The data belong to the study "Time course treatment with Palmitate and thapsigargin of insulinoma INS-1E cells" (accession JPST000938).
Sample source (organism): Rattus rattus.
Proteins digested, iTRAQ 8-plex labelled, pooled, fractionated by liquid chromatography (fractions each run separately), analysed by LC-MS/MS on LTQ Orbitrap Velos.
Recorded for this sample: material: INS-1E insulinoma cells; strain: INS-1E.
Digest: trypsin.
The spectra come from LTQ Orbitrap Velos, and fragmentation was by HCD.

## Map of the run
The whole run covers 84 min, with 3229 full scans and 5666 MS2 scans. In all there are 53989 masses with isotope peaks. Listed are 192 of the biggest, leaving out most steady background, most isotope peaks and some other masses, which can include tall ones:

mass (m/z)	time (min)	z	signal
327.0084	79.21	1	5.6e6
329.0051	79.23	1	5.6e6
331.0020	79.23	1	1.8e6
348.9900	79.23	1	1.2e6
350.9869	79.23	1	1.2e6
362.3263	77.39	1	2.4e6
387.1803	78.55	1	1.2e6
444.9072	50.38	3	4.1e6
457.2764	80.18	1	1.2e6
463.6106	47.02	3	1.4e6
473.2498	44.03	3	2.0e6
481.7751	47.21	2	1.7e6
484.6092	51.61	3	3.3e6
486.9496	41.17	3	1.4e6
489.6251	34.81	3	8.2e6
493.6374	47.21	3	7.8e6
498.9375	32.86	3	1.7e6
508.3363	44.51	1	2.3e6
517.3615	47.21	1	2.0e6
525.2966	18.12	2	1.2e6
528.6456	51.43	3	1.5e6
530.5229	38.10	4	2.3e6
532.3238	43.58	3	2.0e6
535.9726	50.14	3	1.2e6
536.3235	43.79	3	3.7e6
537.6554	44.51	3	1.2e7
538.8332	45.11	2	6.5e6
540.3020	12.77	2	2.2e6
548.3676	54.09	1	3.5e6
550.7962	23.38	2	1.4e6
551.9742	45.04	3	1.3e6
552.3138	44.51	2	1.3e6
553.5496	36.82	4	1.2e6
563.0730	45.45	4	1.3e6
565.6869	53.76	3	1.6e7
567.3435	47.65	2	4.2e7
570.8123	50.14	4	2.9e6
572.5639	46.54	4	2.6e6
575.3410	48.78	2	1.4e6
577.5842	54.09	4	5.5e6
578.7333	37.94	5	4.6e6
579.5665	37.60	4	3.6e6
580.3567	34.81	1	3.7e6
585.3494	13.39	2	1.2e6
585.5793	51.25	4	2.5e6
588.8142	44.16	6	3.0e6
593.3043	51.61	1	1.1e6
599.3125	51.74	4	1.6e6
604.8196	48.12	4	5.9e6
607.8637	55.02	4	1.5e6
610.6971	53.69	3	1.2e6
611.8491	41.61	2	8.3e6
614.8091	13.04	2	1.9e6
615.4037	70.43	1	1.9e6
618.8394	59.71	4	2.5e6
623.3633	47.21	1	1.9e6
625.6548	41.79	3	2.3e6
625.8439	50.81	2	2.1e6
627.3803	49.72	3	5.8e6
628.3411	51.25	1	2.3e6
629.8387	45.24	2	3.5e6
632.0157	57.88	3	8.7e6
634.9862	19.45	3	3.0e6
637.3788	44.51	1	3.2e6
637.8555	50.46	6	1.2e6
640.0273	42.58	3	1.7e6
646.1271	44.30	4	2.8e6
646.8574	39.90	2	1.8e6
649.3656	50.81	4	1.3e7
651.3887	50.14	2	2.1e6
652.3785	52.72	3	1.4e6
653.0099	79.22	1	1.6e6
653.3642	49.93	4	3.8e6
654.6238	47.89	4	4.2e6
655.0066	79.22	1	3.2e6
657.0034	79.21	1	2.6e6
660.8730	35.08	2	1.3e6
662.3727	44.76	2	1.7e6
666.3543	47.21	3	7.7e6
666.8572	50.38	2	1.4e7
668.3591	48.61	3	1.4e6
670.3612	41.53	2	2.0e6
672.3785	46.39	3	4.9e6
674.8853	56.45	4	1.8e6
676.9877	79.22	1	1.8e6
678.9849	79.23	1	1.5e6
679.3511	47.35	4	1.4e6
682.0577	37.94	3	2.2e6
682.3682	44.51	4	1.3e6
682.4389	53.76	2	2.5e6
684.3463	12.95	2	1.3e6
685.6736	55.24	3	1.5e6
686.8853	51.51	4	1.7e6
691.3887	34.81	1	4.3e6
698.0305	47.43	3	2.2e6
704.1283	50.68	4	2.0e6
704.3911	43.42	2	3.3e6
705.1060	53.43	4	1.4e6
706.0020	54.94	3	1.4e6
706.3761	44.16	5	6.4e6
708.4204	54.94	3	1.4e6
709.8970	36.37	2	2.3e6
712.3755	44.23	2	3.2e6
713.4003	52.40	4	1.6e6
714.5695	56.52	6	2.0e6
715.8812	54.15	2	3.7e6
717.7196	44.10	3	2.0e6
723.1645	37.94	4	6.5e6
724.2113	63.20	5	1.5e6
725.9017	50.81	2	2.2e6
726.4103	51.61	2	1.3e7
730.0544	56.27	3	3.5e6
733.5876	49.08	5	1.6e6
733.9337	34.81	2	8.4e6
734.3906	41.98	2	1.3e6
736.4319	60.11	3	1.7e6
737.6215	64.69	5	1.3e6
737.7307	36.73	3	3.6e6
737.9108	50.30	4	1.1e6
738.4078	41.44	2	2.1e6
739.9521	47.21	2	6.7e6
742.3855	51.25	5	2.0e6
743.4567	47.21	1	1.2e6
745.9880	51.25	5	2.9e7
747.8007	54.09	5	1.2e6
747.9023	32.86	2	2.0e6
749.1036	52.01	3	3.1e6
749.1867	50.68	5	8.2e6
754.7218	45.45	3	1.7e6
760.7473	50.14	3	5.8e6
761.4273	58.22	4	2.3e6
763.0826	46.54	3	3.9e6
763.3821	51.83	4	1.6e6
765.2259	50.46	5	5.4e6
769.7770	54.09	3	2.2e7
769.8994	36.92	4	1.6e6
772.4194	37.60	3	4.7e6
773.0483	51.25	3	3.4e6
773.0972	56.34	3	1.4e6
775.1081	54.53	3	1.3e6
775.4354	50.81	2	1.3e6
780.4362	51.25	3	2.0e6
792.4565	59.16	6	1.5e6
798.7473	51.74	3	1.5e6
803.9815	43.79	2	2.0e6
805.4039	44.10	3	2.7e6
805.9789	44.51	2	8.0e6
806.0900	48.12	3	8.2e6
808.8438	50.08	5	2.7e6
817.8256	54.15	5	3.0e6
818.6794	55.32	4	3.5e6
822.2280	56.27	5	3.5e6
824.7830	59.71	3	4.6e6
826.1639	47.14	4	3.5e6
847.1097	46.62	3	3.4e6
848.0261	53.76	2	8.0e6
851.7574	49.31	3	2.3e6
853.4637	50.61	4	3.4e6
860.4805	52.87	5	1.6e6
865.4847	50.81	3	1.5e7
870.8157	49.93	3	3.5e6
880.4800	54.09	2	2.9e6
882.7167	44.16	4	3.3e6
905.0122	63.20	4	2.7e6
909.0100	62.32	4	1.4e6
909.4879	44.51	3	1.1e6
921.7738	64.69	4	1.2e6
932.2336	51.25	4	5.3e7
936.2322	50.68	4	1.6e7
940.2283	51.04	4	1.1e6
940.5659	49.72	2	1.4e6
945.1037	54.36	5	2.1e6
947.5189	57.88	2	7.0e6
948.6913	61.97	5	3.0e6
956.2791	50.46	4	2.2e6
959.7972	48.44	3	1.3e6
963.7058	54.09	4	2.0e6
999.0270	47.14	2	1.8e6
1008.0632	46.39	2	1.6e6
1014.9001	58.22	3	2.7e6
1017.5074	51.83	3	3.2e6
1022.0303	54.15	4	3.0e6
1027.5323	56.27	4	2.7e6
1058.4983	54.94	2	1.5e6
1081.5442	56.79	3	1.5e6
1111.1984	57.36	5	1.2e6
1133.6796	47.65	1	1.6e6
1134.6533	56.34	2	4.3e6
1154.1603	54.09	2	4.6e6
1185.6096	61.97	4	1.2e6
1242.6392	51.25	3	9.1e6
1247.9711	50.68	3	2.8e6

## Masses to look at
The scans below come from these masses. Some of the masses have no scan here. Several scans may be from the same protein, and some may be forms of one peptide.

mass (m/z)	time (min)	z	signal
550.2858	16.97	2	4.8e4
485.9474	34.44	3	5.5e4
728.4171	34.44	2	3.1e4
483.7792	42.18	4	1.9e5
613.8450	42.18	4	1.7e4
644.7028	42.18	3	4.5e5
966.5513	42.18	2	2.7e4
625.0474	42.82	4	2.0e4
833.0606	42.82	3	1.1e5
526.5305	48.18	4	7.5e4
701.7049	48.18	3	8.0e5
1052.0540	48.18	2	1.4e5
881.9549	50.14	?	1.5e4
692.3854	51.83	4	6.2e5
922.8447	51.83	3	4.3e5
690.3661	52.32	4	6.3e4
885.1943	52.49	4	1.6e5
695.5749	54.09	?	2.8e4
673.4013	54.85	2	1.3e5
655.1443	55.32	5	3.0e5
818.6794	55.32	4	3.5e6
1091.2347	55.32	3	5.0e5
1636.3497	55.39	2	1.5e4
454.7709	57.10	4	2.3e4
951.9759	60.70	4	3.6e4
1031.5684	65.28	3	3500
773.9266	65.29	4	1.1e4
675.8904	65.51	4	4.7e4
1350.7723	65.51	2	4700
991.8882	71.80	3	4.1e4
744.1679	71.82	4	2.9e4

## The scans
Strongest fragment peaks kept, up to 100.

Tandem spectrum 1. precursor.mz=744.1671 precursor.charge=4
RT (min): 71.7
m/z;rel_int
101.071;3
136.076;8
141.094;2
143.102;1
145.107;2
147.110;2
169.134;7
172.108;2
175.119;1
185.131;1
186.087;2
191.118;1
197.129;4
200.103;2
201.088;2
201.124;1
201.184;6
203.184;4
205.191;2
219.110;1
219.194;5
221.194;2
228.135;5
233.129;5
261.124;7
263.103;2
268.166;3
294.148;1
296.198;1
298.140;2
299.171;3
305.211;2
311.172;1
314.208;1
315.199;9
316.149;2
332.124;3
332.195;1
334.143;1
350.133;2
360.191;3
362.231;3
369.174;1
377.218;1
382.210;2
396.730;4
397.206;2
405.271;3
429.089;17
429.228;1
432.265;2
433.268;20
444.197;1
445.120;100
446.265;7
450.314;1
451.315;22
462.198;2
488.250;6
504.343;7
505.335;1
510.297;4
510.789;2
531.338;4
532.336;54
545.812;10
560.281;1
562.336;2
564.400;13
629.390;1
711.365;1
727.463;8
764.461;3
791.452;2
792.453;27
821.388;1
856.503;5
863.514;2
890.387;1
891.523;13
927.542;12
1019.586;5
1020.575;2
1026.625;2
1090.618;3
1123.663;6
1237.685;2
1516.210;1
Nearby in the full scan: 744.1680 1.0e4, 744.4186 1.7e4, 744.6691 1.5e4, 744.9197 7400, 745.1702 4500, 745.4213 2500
Top candidate: [+304.2054]-GAVPYVQAFDSLLANPVAEYLK[+304.2054] (99%)
Ion assignments: 451.315 [y1], 564.400 [y2], 727.463 [y3], 856.503 [y4], 927.542 [y5], 1123.663 [y7], 562.336 [y7²⁺], 362.231 [b1], 433.268 [b2], 532.336 [b3], 629.390 [b4], 792.453 [b5], 891.523 [b6], 1019.586 [b7], 1090.618 [b8], 1237.685 [b9], 405.271 [a2], 504.343 [a3], 764.461 [a5], 169.134 [internal VP-CO], 172.108 [internal QA-CO], 185.131 [internal LA], 186.087 [internal AN], 191.118 [internal AF-CO], 197.129 [internal VP], 200.103 [internal QA], 201.088 [internal AE], 201.124 [internal SL], 219.110 [internal AF], 228.135 [internal VQ], 233.129 [internal PY-CO], 261.124 [internal PY], 263.103 [internal FD], 268.166 [internal AVP], 296.198 [internal SLL-H2O], 298.140 [internal DSL-H2O], 299.171 [internal VQA], 311.172 [internal NPV], 314.208 [internal SLL], 316.149 [internal DSL], 332.124 [internal FDS-H2O], 334.143 [internal AFD], 350.133 [internal FDS], 360.191 [internal VPY], 382.210 [internal ANPV], 397.206 [internal PVAE], 429.228 [internal DSLL], 462.198 [internal QAFD], 488.250 [internal PYVQ], 101.071 [immonium Q], 136.076 [immonium Y], 305.211 [whole tag], 1020.575 [b7 isotope]

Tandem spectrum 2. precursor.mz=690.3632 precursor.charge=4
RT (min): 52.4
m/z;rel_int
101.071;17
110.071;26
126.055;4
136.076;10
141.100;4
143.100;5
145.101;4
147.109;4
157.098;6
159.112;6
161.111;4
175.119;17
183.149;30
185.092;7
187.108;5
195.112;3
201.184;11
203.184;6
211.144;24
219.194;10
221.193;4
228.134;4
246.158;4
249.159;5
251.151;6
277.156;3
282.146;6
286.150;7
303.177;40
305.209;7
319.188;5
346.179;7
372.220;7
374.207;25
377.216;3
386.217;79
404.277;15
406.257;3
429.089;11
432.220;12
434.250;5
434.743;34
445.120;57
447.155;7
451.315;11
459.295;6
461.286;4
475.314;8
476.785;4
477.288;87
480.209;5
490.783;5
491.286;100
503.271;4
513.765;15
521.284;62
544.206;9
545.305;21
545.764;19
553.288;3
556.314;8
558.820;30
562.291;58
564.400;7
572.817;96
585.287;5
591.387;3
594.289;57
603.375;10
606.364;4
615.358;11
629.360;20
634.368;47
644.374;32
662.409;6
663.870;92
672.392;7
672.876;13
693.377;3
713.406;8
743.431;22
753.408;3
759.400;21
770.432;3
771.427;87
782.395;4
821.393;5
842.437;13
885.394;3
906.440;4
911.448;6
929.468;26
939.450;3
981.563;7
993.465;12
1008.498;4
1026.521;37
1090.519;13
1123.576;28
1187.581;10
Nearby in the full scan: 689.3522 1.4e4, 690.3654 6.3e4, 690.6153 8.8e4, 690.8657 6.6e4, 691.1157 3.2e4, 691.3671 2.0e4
Top candidate: [+304.2054]-TDLHPIYISVQPPSM[+15.9949]DVLEQR (99%)
Ion assignments: 175.119 [y1], 303.177 [y2], 432.220 [y3], 545.305 [y4], 644.374 [y5], 759.400 [y6], 906.440 [y7], 993.465 [y8], 1090.519 [y9], 545.764 [y9²⁺], 1187.581 [y10], 594.289 [y10²⁺], 406.257 [b1], 521.284 [b2], 634.368 [b3], 771.427 [b4], 386.217 [b4²⁺], 434.743 [b5²⁺], 981.563 [b6], 491.286 [b6²⁺], 572.817 [b7²⁺], 629.360 [b8²⁺], 672.876 [b9²⁺], 286.150 [y2-NH3], 842.437 [y7-CH4SO], 929.468 [y8-CH4SO], 1026.521 [y9-CH4SO], 513.765 [y9-CH4SO²⁺], 1123.576 [y10-CH4SO], 562.291 [y10-CH4SO²⁺], 585.287 [y10-H2O²⁺], 503.271 [b2-H2O], 753.408 [b4-H2O], 377.216 [b4-H2O²⁺], 663.870 [b9-H2O²⁺], 713.406 [b10-H2O²⁺], 743.431 [a4], 157.098 [internal PS-CO], 159.112 [internal SV-CO], 183.149 [internal PI-CO], 185.092 [internal PS], 187.108 [internal SV], 195.112 [internal PP], 211.144 [internal PI], 228.134 [internal VQ], 249.159 [internal IY-CO], 251.151 [internal LH], 277.156 [internal IY], 282.146 [internal PPS], 374.207 [internal PIY], 447.155 [internal PSM[+15.9949]D], 461.286 [internal LHPI], 544.206 [internal PPSM[+15.9949]D], 101.071 [immonium Q], 110.071 [immonium H], 136.076 [immonium Y], 305.209 [whole tag]

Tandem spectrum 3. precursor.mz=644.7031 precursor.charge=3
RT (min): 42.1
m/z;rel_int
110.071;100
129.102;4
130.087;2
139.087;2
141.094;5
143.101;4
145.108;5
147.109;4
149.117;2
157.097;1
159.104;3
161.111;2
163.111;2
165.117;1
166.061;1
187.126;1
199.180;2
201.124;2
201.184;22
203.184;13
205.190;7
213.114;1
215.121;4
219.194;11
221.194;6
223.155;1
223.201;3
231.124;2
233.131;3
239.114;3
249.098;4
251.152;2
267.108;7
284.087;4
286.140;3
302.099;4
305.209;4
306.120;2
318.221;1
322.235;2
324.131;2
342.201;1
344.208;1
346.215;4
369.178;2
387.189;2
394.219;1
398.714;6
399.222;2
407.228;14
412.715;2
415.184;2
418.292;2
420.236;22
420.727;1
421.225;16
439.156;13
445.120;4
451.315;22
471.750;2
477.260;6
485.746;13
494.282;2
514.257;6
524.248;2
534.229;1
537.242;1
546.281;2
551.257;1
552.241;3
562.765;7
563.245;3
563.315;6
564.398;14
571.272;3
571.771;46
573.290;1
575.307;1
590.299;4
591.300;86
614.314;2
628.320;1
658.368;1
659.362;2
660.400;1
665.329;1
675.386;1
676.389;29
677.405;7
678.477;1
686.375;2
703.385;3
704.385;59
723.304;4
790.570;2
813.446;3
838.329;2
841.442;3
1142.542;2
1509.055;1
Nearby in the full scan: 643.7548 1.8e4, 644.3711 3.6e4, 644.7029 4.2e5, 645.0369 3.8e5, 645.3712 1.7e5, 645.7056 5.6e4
Top candidate: [+304.2054]-DGNLHEGDIILK[+304.2054] (99%)
Ion assignments: 451.315 [y1], 564.398 [y2], 790.570 [y4], 420.236 [b1], 477.260 [b2], 591.300 [b3], 704.385 [b4], 841.442 [b5], 421.225 [b5²⁺], 485.746 [b6²⁺], 514.257 [b7²⁺], 1142.542 [b8], 571.771 [b8²⁺], 628.320 [b9²⁺], 573.290 [b3-H2O], 686.375 [b4-H2O], 412.715 [b5-NH3²⁺], 562.765 [b8-H2O²⁺], 563.315 [a3], 676.389 [a4], 813.446 [a5], 223.155 [internal LH-CO], 239.114 [internal HE-CO], 249.098 [internal HE-H2O], 251.152 [internal LH], 267.108 [internal HE], 284.087 [internal EGD-H2O], 286.140 [internal GDI], 302.099 [internal EGD], 306.120 [internal HEG-H2O], 324.131 [internal HEG], 342.201 [internal DII], 399.222 [internal GDII], 415.184 [internal EGDI], 439.156 [internal HEGD], 110.071 [immonium H], 305.209 [whole tag]

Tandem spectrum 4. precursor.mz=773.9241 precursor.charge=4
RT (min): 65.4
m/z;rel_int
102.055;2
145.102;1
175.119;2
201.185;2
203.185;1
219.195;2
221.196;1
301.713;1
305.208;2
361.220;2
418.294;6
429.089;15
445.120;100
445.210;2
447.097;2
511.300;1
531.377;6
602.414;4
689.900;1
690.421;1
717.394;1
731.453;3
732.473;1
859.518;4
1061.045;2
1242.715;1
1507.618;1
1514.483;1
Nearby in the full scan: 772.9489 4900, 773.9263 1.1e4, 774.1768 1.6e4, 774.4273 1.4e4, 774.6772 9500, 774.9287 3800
Top candidate: [+304.2054]-LLAEQLGFDFFEASAK[+304.2054]ENISVR (90%)
Ion assignments: 175.119 [y1], 361.220 [y3], 717.394 [y6], 689.900 [y10²⁺], 1061.045 [y16²⁺], 418.294 [b1], 531.377 [b2], 602.414 [b3], 731.453 [b4], 859.518 [b5], 102.055 [immonium E], 305.208 [whole tag]

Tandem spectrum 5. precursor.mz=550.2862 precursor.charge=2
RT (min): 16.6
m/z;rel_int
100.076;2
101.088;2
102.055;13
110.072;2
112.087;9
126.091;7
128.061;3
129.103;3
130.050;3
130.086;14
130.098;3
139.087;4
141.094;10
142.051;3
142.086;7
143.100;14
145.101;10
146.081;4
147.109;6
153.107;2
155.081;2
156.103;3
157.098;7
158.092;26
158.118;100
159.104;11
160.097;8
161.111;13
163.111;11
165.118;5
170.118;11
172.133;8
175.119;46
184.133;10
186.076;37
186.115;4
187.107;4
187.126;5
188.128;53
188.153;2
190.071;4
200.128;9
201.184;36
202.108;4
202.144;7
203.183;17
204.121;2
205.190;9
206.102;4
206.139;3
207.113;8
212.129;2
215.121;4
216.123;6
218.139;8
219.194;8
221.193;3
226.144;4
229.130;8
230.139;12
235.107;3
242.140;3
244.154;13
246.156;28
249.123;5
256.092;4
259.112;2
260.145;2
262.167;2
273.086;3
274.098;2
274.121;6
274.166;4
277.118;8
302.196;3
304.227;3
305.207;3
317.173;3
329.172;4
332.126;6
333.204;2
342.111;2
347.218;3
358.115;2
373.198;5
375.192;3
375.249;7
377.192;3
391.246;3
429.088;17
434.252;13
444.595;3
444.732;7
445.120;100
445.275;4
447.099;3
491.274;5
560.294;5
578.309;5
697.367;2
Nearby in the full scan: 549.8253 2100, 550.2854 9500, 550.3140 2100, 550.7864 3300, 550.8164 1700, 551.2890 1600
Top candidate: [+304.2054]-EGSFEAR (90%)
Ion assignments: 175.119 [y1], 246.156 [y2], 375.192 [y3], 434.252 [b1], 491.274 [b2], 578.309 [b3], 158.092 [y1-NH3], 229.130 [y2-NH3], 560.294 [b3-H2O], 102.055 [immonium E], 112.087 [immonium R-NH3], 305.207 [whole tag]

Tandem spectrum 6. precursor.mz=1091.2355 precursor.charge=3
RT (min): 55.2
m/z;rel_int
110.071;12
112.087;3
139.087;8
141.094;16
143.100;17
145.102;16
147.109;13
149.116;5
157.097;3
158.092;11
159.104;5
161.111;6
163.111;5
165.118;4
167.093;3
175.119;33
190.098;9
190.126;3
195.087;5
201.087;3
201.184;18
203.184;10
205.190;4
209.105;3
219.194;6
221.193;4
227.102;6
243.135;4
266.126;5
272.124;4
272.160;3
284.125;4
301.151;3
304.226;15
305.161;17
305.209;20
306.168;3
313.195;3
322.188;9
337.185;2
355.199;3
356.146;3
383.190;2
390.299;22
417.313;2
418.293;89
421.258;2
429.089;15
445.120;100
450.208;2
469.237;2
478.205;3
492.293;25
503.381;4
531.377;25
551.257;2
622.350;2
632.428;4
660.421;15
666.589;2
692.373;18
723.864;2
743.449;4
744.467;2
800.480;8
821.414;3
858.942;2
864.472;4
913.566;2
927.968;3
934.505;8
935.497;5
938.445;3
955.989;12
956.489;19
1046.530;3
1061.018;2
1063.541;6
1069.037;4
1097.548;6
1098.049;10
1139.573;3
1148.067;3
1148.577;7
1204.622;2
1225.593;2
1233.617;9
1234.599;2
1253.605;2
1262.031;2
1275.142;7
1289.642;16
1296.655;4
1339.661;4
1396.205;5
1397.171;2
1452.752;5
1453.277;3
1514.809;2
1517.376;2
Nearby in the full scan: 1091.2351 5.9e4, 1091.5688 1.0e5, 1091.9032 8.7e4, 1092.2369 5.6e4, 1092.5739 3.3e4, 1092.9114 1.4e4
Top candidate: [+304.2054]-ILEM[+15.9949]GITGPEGHALSRPEELEAEAVFR (99%)
Ion assignments: 175.119 [y1], 322.188 [y2], 421.258 [y3], 492.293 [y4], 692.373 [y6], 821.414 [y7], 934.505 [y8], 1063.541 [y9], 1289.642 [y11], 858.942 [y15²⁺], 955.989 [y17²⁺], 1069.037 [y19²⁺], 1097.548 [y20²⁺], 1148.067 [y21²⁺], 1204.622 [y22²⁺], 418.293 [b1], 531.377 [b2], 660.421 [b3], 864.472 [b5], 158.092 [y1-NH3], 305.161 [y2-NH3], 1046.530 [y9-NH3], 1139.573 [y21-NH3²⁺], 800.480 [b5-CH4SO], 913.566 [b6-CH4SO], 390.299 [a1], 503.381 [a2], 632.428 [a3], 167.093 [internal GH-CO], 195.087 [internal GH], 201.087 [internal EA], 209.105 [internal HA], 227.102 [internal PE], 243.135 [internal LE], 266.126 [internal GHA], 272.124 [internal AEA], 272.160 [internal GIT], 284.125 [internal GPE], 356.146 [internal PEE], 110.071 [immonium H], 112.087 [immonium R-NH3], 305.209 [whole tag], 306.168 [y2-NH3 isotope], 935.497 [y8 isotope], 956.489 [y17²⁺ isotope], 1098.049 [y20²⁺ isotope], 1148.577 [y21²⁺ isotope]

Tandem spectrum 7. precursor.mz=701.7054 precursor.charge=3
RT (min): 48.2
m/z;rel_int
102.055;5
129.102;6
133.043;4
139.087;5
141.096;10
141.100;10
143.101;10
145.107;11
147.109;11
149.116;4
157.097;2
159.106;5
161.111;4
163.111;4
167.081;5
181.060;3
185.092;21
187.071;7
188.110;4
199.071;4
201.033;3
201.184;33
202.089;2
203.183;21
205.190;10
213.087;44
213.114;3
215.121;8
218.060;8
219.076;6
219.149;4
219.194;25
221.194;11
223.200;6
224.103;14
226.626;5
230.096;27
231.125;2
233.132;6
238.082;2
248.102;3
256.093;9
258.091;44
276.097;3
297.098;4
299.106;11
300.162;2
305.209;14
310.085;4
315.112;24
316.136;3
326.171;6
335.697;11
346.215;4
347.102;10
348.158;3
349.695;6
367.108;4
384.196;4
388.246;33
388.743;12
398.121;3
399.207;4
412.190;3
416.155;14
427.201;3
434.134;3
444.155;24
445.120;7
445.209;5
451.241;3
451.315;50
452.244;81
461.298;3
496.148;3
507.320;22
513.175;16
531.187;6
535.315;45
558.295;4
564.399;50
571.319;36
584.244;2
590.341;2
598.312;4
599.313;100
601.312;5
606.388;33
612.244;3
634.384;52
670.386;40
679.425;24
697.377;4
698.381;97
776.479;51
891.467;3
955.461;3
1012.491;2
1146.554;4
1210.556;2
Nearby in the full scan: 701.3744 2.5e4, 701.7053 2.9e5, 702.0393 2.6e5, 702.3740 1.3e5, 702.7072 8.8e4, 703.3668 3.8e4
Top candidate: [+304.2054]-M[+15.9949]FVPC[+57.0215]GESVPDLK[+304.2054] (99%)
Ion assignments: 451.315 [y1], 564.399 [y2], 679.425 [y3], 776.479 [y4], 388.743 [y4²⁺], 452.244 [b1], 599.313 [b2], 698.381 [b3], 955.461 [b5], 1012.491 [b6], 535.315 [b2-CH4SO], 634.384 [b3-CH4SO], 891.467 [b5-CH4SO], 1210.556 [b8-H2O], 571.319 [a2], 670.386 [a3], 315.112 [internal PC[+57.0215]G], 326.171 [internal PDL], 347.102 [internal C[+57.0215]GE], 434.134 [internal C[+57.0215]GES], 444.155 [internal PC[+57.0215]GE], 531.187 [internal PC[+57.0215]GES], 102.055 [immonium E], 133.043 [immonium C(cam)], 305.209 [whole tag]

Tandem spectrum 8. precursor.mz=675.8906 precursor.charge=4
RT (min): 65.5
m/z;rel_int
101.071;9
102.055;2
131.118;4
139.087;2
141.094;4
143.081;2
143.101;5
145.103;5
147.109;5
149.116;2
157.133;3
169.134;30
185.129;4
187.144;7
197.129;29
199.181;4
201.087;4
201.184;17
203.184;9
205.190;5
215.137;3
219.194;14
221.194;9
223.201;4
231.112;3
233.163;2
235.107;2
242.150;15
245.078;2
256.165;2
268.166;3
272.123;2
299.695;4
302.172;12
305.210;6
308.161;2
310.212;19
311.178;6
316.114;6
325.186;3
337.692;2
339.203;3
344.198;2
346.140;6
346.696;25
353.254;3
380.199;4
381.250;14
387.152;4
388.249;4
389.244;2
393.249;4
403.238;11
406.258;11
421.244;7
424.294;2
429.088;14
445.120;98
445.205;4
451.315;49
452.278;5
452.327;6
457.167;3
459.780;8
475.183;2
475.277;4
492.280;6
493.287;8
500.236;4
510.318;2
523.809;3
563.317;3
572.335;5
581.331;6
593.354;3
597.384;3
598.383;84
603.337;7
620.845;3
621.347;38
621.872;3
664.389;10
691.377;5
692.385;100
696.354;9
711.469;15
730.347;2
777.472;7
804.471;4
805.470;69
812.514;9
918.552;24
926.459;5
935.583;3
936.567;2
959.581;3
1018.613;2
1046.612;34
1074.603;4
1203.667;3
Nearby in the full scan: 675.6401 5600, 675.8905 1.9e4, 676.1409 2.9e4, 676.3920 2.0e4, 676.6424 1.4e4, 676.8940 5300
Top candidate: [+304.2054]-TSQAILQPVLAAEDFTIFK[+304.2054] (99%)
Ion assignments: 451.315 [y1], 598.383 [y2], 299.695 [y2²⁺], 711.469 [y3], 812.514 [y4], 959.581 [y5], 1074.603 [y6], 406.258 [b1], 493.287 [b2], 621.347 [b3], 692.385 [b4], 805.470 [b5], 918.552 [b6], 1046.612 [b7], 475.277 [b2-H2O], 603.337 [b3-H2O], 593.354 [a3], 664.389 [a4], 777.472 [a5], 1018.613 [a7], 143.081 [internal AA], 157.133 [internal AI-CO], 169.134 [internal PV-CO], 185.129 [internal AI], 187.144 [internal TI-CO], 197.129 [internal PV], 201.087 [internal AE], 215.137 [internal TI], 242.150 [internal LQ], 245.078 [internal ED], 256.165 [internal LAA], 272.123 [internal AAE], 310.212 [internal PVL], 316.114 [internal AED], 325.186 [internal QPV], 339.203 [internal LQP], 381.250 [internal PVLA], 387.152 [internal AAED], 452.278 [internal ILQP], 581.331 [internal PVLAAE], 101.071 [immonium Q], 102.055 [immonium E], 305.210 [whole tag]

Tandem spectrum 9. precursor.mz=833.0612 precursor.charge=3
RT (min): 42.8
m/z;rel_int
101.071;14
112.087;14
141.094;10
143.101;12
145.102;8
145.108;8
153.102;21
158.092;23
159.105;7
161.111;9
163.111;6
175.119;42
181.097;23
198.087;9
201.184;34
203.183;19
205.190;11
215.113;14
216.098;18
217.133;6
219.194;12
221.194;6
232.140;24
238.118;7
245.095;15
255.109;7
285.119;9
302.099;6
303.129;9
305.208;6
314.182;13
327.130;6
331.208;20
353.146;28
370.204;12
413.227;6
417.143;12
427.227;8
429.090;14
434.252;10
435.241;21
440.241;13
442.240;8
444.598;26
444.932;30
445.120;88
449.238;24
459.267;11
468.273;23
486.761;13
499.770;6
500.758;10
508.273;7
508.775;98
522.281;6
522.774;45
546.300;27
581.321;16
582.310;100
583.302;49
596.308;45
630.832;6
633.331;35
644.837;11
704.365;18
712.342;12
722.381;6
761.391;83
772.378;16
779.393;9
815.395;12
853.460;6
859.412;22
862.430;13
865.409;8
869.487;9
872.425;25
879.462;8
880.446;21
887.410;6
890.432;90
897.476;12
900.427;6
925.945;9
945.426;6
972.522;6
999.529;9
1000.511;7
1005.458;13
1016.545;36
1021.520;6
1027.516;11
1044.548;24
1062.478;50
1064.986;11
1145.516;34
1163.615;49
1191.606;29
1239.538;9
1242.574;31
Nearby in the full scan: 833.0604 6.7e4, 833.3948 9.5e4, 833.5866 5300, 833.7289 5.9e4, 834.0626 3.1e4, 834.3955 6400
Top candidate: [+304.2054]-YDRGTFFPM[+15.9949]GDEGASSQVGR (99%)
Ion assignments: 175.119 [y1], 232.140 [y2], 331.208 [y3], 459.267 [y4], 546.300 [y5], 633.331 [y6], 704.365 [y7], 761.391 [y8], 890.432 [y9], 1005.458 [y10], 1062.478 [y11], 468.273 [b1], 583.302 [b2], 370.204 [b3²⁺], 897.476 [b5], 449.238 [b5²⁺], 1044.548 [b6], 522.774 [b6²⁺], 1191.606 [b7], 596.308 [b7²⁺], 644.837 [b8²⁺], 158.092 [y1-NH3], 215.113 [y2-NH3], 314.182 [y3-NH3], 442.240 [y4-NH3], 872.425 [y9-H2O], 1145.516 [y12-CH4SO], 1242.574 [y13-CH4SO], 722.381 [b3-NH3], 779.393 [b4-NH3], 879.462 [b5-H2O], 880.446 [b5-NH3], 1027.516 [b6-NH3], 869.487 [a5], 1016.545 [a6], 1163.615 [a7], 198.087 [internal SQ-H2O], 216.098 [internal SQ], 245.095 [internal PM[+15.9949]], 285.119 [internal SSQ-H2O], 302.099 [internal GDE], 303.129 [internal SSQ], 417.143 [internal PM[+15.9949]GD], 101.071 [immonium Q], 112.087 [immonium R-NH3], 305.208 [whole tag]

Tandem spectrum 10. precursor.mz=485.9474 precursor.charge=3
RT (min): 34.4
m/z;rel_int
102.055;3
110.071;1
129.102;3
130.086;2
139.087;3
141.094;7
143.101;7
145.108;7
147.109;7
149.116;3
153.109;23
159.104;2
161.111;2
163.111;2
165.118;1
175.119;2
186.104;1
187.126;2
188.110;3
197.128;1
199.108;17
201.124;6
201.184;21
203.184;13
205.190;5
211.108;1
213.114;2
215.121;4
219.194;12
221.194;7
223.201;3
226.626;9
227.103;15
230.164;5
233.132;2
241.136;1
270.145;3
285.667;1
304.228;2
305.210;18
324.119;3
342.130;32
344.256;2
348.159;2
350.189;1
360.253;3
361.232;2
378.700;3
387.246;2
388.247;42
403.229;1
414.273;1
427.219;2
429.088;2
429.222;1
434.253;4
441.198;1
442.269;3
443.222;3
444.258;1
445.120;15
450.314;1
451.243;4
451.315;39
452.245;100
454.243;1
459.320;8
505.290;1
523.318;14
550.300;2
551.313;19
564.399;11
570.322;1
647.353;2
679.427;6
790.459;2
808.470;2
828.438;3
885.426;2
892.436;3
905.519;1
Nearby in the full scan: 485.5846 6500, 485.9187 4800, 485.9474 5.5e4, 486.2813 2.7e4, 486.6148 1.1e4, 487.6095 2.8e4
Top candidate: [+304.2054]-M[+15.9949]VPEDIK[+304.2054] (99%)
Ion assignments: 451.315 [y1], 564.399 [y2], 679.427 [y3], 808.470 [y4], 905.519 [y5], 452.245 [b1], 551.313 [b2], 892.436 [b5], 790.459 [y4-H2O], 444.258 [y5-H2O²⁺], 828.438 [b5-CH4SO], 523.318 [a2], 324.119 [internal PED-H2O], 342.130 [internal PED], 441.198 [internal VPED], 102.055 [immonium E], 305.210 [whole tag]

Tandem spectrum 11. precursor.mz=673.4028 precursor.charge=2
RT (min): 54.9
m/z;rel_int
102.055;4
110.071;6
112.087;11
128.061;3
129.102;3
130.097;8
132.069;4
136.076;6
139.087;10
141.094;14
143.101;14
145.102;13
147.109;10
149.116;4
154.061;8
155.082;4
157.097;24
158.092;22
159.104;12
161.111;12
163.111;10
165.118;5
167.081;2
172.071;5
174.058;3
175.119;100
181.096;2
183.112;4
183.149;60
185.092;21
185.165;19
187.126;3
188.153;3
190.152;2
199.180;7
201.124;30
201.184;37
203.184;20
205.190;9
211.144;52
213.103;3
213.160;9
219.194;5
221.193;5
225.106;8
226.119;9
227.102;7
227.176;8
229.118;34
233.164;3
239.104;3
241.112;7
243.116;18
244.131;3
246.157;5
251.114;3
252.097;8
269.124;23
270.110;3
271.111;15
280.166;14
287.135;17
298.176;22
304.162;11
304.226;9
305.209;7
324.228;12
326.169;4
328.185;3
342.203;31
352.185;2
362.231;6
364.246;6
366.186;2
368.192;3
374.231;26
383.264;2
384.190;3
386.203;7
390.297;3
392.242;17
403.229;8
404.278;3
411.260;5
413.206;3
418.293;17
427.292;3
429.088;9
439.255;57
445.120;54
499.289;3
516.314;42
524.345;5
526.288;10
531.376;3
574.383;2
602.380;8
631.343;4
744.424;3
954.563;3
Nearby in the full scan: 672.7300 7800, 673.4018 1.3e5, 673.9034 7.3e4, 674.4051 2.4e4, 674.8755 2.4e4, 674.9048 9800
Top candidate: [+304.2054]-SPLLDIVER (99%)
Ion assignments: 175.119 [y1], 304.162 [y2], 403.229 [y3], 516.314 [y4], 631.343 [y5], 744.424 [y6], 954.563 [y8], 392.242 [b1], 602.380 [b3], 158.092 [y1-NH3], 287.135 [y2-NH3], 386.203 [y3-NH3], 499.289 [y4-NH3], 364.246 [a1], 574.383 [a3], 324.228 [internal PLL], 328.185 [internal DIV], 342.203 [internal LLD], 439.255 [internal PLLD], 102.055 [immonium E], 112.087 [immonium R-NH3], 305.209 [whole tag]

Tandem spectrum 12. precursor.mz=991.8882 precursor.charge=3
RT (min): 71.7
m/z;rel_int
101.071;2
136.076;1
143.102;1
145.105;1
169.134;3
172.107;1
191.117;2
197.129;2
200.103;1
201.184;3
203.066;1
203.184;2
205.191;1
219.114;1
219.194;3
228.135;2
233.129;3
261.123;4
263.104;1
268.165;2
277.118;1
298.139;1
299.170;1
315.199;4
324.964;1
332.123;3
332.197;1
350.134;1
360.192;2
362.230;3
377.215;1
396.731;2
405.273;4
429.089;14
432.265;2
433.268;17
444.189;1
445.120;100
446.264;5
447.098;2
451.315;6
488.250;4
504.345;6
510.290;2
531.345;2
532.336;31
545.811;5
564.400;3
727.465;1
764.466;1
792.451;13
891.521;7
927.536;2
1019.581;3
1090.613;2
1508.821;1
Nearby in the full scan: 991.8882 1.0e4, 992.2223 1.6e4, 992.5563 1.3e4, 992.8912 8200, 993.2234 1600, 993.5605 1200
Same neutral mass as scan 1, in a different charge state and at about the same time. Recurring here: that scan's b5, b6, b7, b8, y1, y2, y3 and y5.
Top candidate: [+304.2054]-GAVPYVQAFDSLLANPVAEYLK[+304.2054] (99%)
Ion assignments: 451.315 [y1], 564.400 [y2], 727.465 [y3], 927.536 [y5], 362.230 [b1], 433.268 [b2], 532.336 [b3], 792.451 [b5], 891.521 [b6], 1019.581 [b7], 1090.613 [b8], 405.273 [a2], 504.345 [a3], 764.466 [a5], 268.165 [internal AVP], 299.170 [internal VQA], 332.123 [internal FDS-H2O], 350.134 [internal FDS], 360.192 [internal VPY], 488.250 [internal PYVQ], 101.071 [immonium Q], 136.076 [immonium Y]

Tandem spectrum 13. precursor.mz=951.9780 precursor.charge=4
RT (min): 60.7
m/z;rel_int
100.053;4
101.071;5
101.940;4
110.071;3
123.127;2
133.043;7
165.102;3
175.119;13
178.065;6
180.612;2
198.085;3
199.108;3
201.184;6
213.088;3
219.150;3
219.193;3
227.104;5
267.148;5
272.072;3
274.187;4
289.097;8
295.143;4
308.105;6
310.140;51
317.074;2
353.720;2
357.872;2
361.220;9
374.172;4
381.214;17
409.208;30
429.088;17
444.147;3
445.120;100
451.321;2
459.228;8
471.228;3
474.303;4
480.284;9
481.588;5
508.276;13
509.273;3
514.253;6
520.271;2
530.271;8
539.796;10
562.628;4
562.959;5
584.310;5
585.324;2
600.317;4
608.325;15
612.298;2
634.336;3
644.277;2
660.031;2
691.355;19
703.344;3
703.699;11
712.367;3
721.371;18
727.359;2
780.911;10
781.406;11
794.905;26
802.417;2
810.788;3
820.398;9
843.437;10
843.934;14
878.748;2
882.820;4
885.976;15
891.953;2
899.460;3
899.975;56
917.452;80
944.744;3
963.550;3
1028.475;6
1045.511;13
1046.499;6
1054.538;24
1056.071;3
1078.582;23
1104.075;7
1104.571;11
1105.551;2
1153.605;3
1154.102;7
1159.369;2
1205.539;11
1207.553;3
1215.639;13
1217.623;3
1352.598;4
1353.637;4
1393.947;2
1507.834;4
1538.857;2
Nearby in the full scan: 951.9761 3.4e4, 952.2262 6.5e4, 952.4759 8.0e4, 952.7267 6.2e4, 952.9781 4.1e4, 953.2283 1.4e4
Top candidate: [+304.2054]-RYPLEDHPEFPLPPDVVFFC[+57.0215]QPEGC[+57.0215]LSVR (99%)
Ion assignments: 175.119 [y1], 274.187 [y2], 361.220 [y3], 474.303 [y4], 634.336 [y5], 691.355 [y6], 820.398 [y7], 917.452 [y8], 459.228 [y8²⁺], 1045.511 [y9], 1205.539 [y10], 1352.598 [y11], 963.550 [b5], 1078.582 [b6], 539.796 [b6²⁺], 1215.639 [b7], 608.325 [b7²⁺], 721.371 [b9²⁺], 794.905 [b10²⁺], 530.271 [b10³⁺], 843.437 [b11²⁺], 562.628 [b11³⁺], 899.975 [b12²⁺], 600.317 [b12³⁺], 1054.538 [b15²⁺], 1104.075 [b16²⁺], 1153.605 [b17²⁺], 1028.475 [y9-NH3], 514.253 [y9-H2O²⁺], 712.367 [b9-H2O²⁺], 199.108 [internal PE-CO], 213.088 [internal PD], 227.104 [internal PE], 267.148 [internal FF-CO], 289.097 [internal C[+57.0215]Q], 295.143 [internal FF], 308.105 [internal FC[+57.0215]], 310.140 [internal PPD], 374.172 [internal PEF], 409.208 [internal PPDV], 444.147 [internal PEGC[+57.0215]], 471.228 [internal PEFP], 508.276 [internal PPDVV], 520.271 [internal PLPPD], 584.310 [internal PEFPL], 644.277 [internal PEGC[+57.0215]LS], 101.071 [immonium Q], 110.071 [immonium H], 133.043 [immonium C(cam)], 509.273 [internal PPDVV isotope], 562.959 [b11³⁺ isotope], 585.324 [internal PEFPL isotope], 843.934 [b11²⁺ isotope], 1046.499 [y9 isotope], 1104.571 [b16²⁺ isotope], 1154.102 [b17²⁺ isotope]

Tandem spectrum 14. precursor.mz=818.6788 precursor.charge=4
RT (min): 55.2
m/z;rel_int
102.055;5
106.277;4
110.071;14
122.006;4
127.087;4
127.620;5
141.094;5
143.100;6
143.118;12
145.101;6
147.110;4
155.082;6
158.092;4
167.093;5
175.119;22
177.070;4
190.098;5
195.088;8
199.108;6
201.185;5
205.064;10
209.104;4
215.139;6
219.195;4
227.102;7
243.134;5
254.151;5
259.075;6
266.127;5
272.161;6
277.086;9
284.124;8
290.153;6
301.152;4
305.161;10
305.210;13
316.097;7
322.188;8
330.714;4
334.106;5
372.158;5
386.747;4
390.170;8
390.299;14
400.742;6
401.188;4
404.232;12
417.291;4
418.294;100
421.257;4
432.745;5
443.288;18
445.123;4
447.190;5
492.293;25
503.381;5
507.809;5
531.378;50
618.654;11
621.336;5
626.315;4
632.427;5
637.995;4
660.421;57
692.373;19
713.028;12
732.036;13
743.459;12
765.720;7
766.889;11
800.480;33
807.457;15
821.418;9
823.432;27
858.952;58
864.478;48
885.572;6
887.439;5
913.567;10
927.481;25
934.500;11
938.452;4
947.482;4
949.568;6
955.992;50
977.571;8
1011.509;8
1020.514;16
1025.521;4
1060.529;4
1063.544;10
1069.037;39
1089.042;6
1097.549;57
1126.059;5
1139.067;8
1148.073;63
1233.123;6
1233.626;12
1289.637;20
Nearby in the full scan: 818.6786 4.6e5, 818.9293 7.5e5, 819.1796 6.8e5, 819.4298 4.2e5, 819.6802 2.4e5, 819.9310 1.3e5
Same neutral mass as scan 6, in a different charge state and at about the same time. Recurring here: that scan's y8, y9, y11, y15²⁺, y17²⁺, y19²⁺, y20²⁺ and y21²⁺.
Top candidate: [+304.2054]-ILEM[+15.9949]GITGPEGHALSRPEELEAEAVFR (99%)
Ion assignments: 175.119 [y1], 322.188 [y2], 421.257 [y3], 492.293 [y4], 621.336 [y5], 692.373 [y6], 821.418 [y7], 934.500 [y8], 1063.544 [y9], 1289.637 [y11], 766.889 [y13²⁺], 823.432 [y14²⁺], 858.952 [y15²⁺], 927.481 [y16²⁺], 618.654 [y16³⁺], 955.992 [y17²⁺], 1020.514 [y18²⁺], 1069.037 [y19²⁺], 713.028 [y19³⁺], 1097.549 [y20²⁺], 732.036 [y20³⁺], 1148.073 [y21²⁺], 765.720 [y21³⁺], 1233.123 [y23²⁺], 418.294 [b1], 531.378 [b2], 660.421 [b3], 807.457 [b4], 864.478 [b5], 977.571 [b6], 158.092 [y1-NH3], 305.161 [y2-NH3], 404.232 [y3-NH3], 947.482 [y17-NH3²⁺], 1011.509 [y18-H2O²⁺], 1060.529 [y19-NH3²⁺], 1089.042 [y20-NH3²⁺], 1139.067 [y21-H2O²⁺], 743.459 [b4-CH4SO], 800.480 [b5-CH4SO], 913.567 [b6-CH4SO], 390.299 [a1], 503.381 [a2], 632.427 [a3], 949.568 [a6], 127.087 [internal GP-CO], 155.082 [internal GP], 167.093 [internal GH-CO], 177.070 [internal M[+15.9949]G-CO], 195.088 [internal GH], 199.108 [internal PE-CO], 205.064 [internal M[+15.9949]G], 209.104 [internal HA], 215.139 [internal IT], 227.102 [internal PE], 243.134 [internal LE], 254.151 [internal GIT-H2O], 259.075 [internal EM[+15.9949]-H2O], 266.127 [internal GHA], 272.161 [internal GIT], 277.086 [internal EM[+15.9949]], 284.124 [internal GPE], 316.097 [internal EM[+15.9949]G-H2O], 334.106 [internal EM[+15.9949]G], 372.158 [internal LEM[+15.9949]-H2O], 390.170 [internal LEM[+15.9949]], 447.190 [internal LEM[+15.9949]G], 102.055 [immonium E], 110.071 [immonium H], 305.210 [whole tag], 1233.626 [y23²⁺ isotope]

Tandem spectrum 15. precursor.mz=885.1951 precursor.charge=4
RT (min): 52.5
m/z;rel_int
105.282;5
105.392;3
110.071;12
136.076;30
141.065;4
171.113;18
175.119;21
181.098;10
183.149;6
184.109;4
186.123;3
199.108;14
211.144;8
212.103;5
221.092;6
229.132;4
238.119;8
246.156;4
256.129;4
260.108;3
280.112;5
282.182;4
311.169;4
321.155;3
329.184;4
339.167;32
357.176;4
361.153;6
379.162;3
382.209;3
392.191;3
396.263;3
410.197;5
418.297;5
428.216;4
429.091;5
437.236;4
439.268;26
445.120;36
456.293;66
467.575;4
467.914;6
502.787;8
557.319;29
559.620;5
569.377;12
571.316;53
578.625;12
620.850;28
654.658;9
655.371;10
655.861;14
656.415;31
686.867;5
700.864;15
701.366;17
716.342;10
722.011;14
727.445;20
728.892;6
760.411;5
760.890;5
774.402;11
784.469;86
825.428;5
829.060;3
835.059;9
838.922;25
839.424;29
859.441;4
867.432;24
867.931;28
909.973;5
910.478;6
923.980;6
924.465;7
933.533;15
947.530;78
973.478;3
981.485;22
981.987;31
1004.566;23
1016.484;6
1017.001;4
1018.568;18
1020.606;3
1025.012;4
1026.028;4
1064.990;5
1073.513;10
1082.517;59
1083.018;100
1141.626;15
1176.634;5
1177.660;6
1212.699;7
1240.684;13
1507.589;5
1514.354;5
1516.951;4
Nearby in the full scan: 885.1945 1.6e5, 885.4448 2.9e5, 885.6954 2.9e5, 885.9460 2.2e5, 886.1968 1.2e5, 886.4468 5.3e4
Top candidate: [+304.2054]-LRETEAHVC[+57.0215]FEGLDSDPTGTAYGASIPLAR (99%)
Ion assignments: 175.119 [y1], 246.156 [y2], 456.293 [y4], 569.377 [y5], 656.415 [y6], 727.445 [y7], 784.469 [y8], 947.530 [y9], 1018.568 [y10], 1176.634 [y12], 418.297 [b1], 933.533 [b5], 1004.566 [b6], 502.787 [b6²⁺], 1141.626 [b7], 571.316 [b7²⁺], 1240.684 [b8], 620.850 [b8²⁺], 700.864 [b9²⁺], 467.575 [b9³⁺], 774.402 [b10²⁺], 838.922 [b11²⁺], 559.620 [b11³⁺], 867.432 [b12²⁺], 578.625 [b12³⁺], 923.980 [b13²⁺], 981.485 [b14²⁺], 654.658 [b14³⁺], 1025.012 [b15²⁺], 1082.517 [b16²⁺], 722.011 [b16³⁺], 229.132 [y2-NH3], 439.268 [y4-NH3], 1016.484 [b15-NH3²⁺], 1073.513 [b16-H2O²⁺], 1212.699 [a8], 171.113 [internal GL], 181.098 [internal PT-H2O], 183.149 [internal IP-CO], 199.108 [internal PT], 211.144 [internal IP], 221.092 [internal YG], 238.119 [internal PTG-H2O], 256.129 [internal PTG], 260.108 [internal VC[+57.0215]], 282.182 [internal PLA], 329.184 [internal GASI], 357.176 [internal PTGT], 379.162 [internal YGAS], 428.216 [internal PTGTA], 110.071 [immonium H], 136.076 [immonium Y], 467.914 [b9³⁺ isotope], 701.366 [b9²⁺ isotope], 839.424 [b11²⁺ isotope], 867.931 [b12²⁺ isotope], 981.987 [b14²⁺ isotope], 1017.001 [b15-NH3²⁺ isotope], 1083.018 [b16²⁺ isotope]

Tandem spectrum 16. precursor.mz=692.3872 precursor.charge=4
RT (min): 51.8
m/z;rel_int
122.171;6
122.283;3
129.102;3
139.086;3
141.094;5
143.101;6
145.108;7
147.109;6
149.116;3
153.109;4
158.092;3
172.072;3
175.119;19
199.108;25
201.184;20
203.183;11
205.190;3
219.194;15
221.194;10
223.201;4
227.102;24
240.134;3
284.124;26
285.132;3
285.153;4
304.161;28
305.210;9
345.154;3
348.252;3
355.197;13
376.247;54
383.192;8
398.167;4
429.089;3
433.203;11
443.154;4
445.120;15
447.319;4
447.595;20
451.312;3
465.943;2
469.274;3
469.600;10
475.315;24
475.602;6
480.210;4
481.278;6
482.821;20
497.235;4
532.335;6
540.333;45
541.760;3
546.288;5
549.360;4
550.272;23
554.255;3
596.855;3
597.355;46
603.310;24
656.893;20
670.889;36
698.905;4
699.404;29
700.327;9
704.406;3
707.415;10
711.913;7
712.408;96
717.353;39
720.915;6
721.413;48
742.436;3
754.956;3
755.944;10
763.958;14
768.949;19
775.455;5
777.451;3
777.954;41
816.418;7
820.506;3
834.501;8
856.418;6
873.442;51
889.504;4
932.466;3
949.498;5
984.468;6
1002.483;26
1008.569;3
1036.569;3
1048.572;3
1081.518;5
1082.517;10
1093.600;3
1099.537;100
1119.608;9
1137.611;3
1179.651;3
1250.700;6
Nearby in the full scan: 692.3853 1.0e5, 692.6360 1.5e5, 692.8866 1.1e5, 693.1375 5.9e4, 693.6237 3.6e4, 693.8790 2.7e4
Top candidate: [+304.2054]-AVGK[+304.2054]DNFTLIPEGVNGIEER (99%)
Ion assignments: 175.119 [y1], 304.161 [y2], 433.203 [y3], 546.288 [y4], 603.310 [y5], 717.353 [y6], 816.418 [y7], 873.442 [y8], 1002.483 [y9], 1099.537 [y10], 550.272 [y10²⁺], 376.247 [b1], 475.315 [b2], 532.335 [b3], 482.821 [b4²⁺], 540.333 [b5²⁺], 597.355 [b6²⁺], 670.889 [b7²⁺], 721.413 [b8²⁺], 777.954 [b9²⁺], 834.501 [b10²⁺], 158.092 [y1-NH3], 700.327 [y6-NH3], 856.418 [y8-NH3], 984.468 [y9-H2O], 1081.518 [y10-H2O], 1082.517 [y10-NH3], 541.760 [y10-NH3²⁺], 1137.611 [y18-H2O²⁺], 712.408 [b8-H2O²⁺], 768.949 [b9-H2O²⁺], 348.252 [a1], 447.319 [a2], 172.072 [internal NG], 199.108 [internal PE-CO], 227.102 [internal PE], 284.124 [internal PEG], 285.153 [internal NGI], 383.192 [internal PEGV], 497.235 [internal PEGVN], 554.255 [internal PEGVNG], 305.210 [whole tag], 285.132 [internal PEG isotope]

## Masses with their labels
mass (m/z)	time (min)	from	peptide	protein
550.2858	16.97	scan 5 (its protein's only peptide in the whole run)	[+304.2054]-EGSFEAR	Plcg1 (rests on one peptide)
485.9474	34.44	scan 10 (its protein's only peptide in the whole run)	[+304.2054]-M[+15.9949]VPEDIK[+304.2054]	Mov10 (rests on one peptide)
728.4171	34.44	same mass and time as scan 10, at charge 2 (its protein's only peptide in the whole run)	[+304.2054]-M[+15.9949]VPEDIK[+304.2054]	Mov10 (rests on one peptide)
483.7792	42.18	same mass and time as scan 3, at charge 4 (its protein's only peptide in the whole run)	[+304.2054]-DGNLHEGDIILK[+304.2054]	Tjp2 (rests on one peptide)
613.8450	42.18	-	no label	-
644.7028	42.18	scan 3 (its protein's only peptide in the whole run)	[+304.2054]-DGNLHEGDIILK[+304.2054]	Tjp2 (rests on one peptide)
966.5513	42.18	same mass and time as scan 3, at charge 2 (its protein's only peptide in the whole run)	[+304.2054]-DGNLHEGDIILK[+304.2054]	Tjp2 (rests on one peptide)
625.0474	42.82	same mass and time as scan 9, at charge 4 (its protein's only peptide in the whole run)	[+304.2054]-YDRGTFFPM[+15.9949]GDEGASSQVGR	Hdac6 (rests on one peptide)
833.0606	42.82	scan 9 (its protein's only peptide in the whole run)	[+304.2054]-YDRGTFFPM[+15.9949]GDEGASSQVGR	Hdac6 (rests on one peptide)
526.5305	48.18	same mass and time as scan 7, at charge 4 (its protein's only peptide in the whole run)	[+304.2054]-M[+15.9949]FVPC[+57.0215]GESVPDLK[+304.2054]	Proteasome assembly chaperone 2 (A6IXV8) (rests on one peptide)
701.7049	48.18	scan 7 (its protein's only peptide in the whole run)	[+304.2054]-M[+15.9949]FVPC[+57.0215]GESVPDLK[+304.2054]	Proteasome assembly chaperone 2 (A6IXV8) (rests on one peptide)
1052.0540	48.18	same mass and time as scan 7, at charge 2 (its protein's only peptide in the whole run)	[+304.2054]-M[+15.9949]FVPC[+57.0215]GESVPDLK[+304.2054]	Proteasome assembly chaperone 2 (A6IXV8) (rests on one peptide)
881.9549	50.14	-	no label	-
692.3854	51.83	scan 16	[+304.2054]-AVGK[+304.2054]DNFTLIPEGVNGIEER	Crmp1
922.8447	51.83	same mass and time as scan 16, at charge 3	[+304.2054]-AVGK[+304.2054]DNFTLIPEGVNGIEER	Crmp1
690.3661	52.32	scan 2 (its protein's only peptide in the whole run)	[+304.2054]-TDLHPIYISVQPPSM[+15.9949]DVLEQR	Guk1 (rests on one peptide)
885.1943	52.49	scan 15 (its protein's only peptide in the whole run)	[+304.2054]-LRETEAHVC[+57.0215]FEGLDSDPTGTAYGASIPLAR	Suox (rests on one peptide)
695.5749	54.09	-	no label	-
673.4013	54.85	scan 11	[+304.2054]-SPLLDIVER	Twf1
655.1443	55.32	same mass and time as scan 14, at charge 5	[+304.2054]-ILEM[+15.9949]GITGPEGHALSRPEELEAEAVFR	Crmp1
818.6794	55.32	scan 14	[+304.2054]-ILEM[+15.9949]GITGPEGHALSRPEELEAEAVFR	Crmp1
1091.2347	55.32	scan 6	[+304.2054]-ILEM[+15.9949]GITGPEGHALSRPEELEAEAVFR	Crmp1
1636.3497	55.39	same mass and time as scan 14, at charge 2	[+304.2054]-ILEM[+15.9949]GITGPEGHALSRPEELEAEAVFR	Crmp1
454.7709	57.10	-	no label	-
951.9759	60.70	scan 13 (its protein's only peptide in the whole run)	[+304.2054]-RYPLEDHPEFPLPPDVVFFC[+57.0215]QPEGC[+57.0215]LSVR	Madd (rests on one peptide)
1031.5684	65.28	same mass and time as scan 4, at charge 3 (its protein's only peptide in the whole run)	[+304.2054]-LLAEQLGFDFFEASAK[+304.2054]ENISVR	Rab3b (rests on one peptide)
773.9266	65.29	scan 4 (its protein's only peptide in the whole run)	[+304.2054]-LLAEQLGFDFFEASAK[+304.2054]ENISVR	Rab3b (rests on one peptide)
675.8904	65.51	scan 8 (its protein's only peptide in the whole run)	[+304.2054]-TSQAILQPVLAAEDFTIFK[+304.2054]	Cfap36 (rests on one peptide)
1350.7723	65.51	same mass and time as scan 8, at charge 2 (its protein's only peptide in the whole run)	[+304.2054]-TSQAILQPVLAAEDFTIFK[+304.2054]	Cfap36 (rests on one peptide)
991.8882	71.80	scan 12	[+304.2054]-GAVPYVQAFDSLLANPVAEYLK[+304.2054]	Cap1
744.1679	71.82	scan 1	[+304.2054]-GAVPYVQAFDSLLANPVAEYLK[+304.2054]	Cap1

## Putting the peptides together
- Scans 6, 14 and 16: 2 peptides of Dihydropyrimidinase-related protein 1 (Crmp1, Q62950, Rattus norvegicus). These scans cover residues 212-238 and 342-361 of its 572 residues.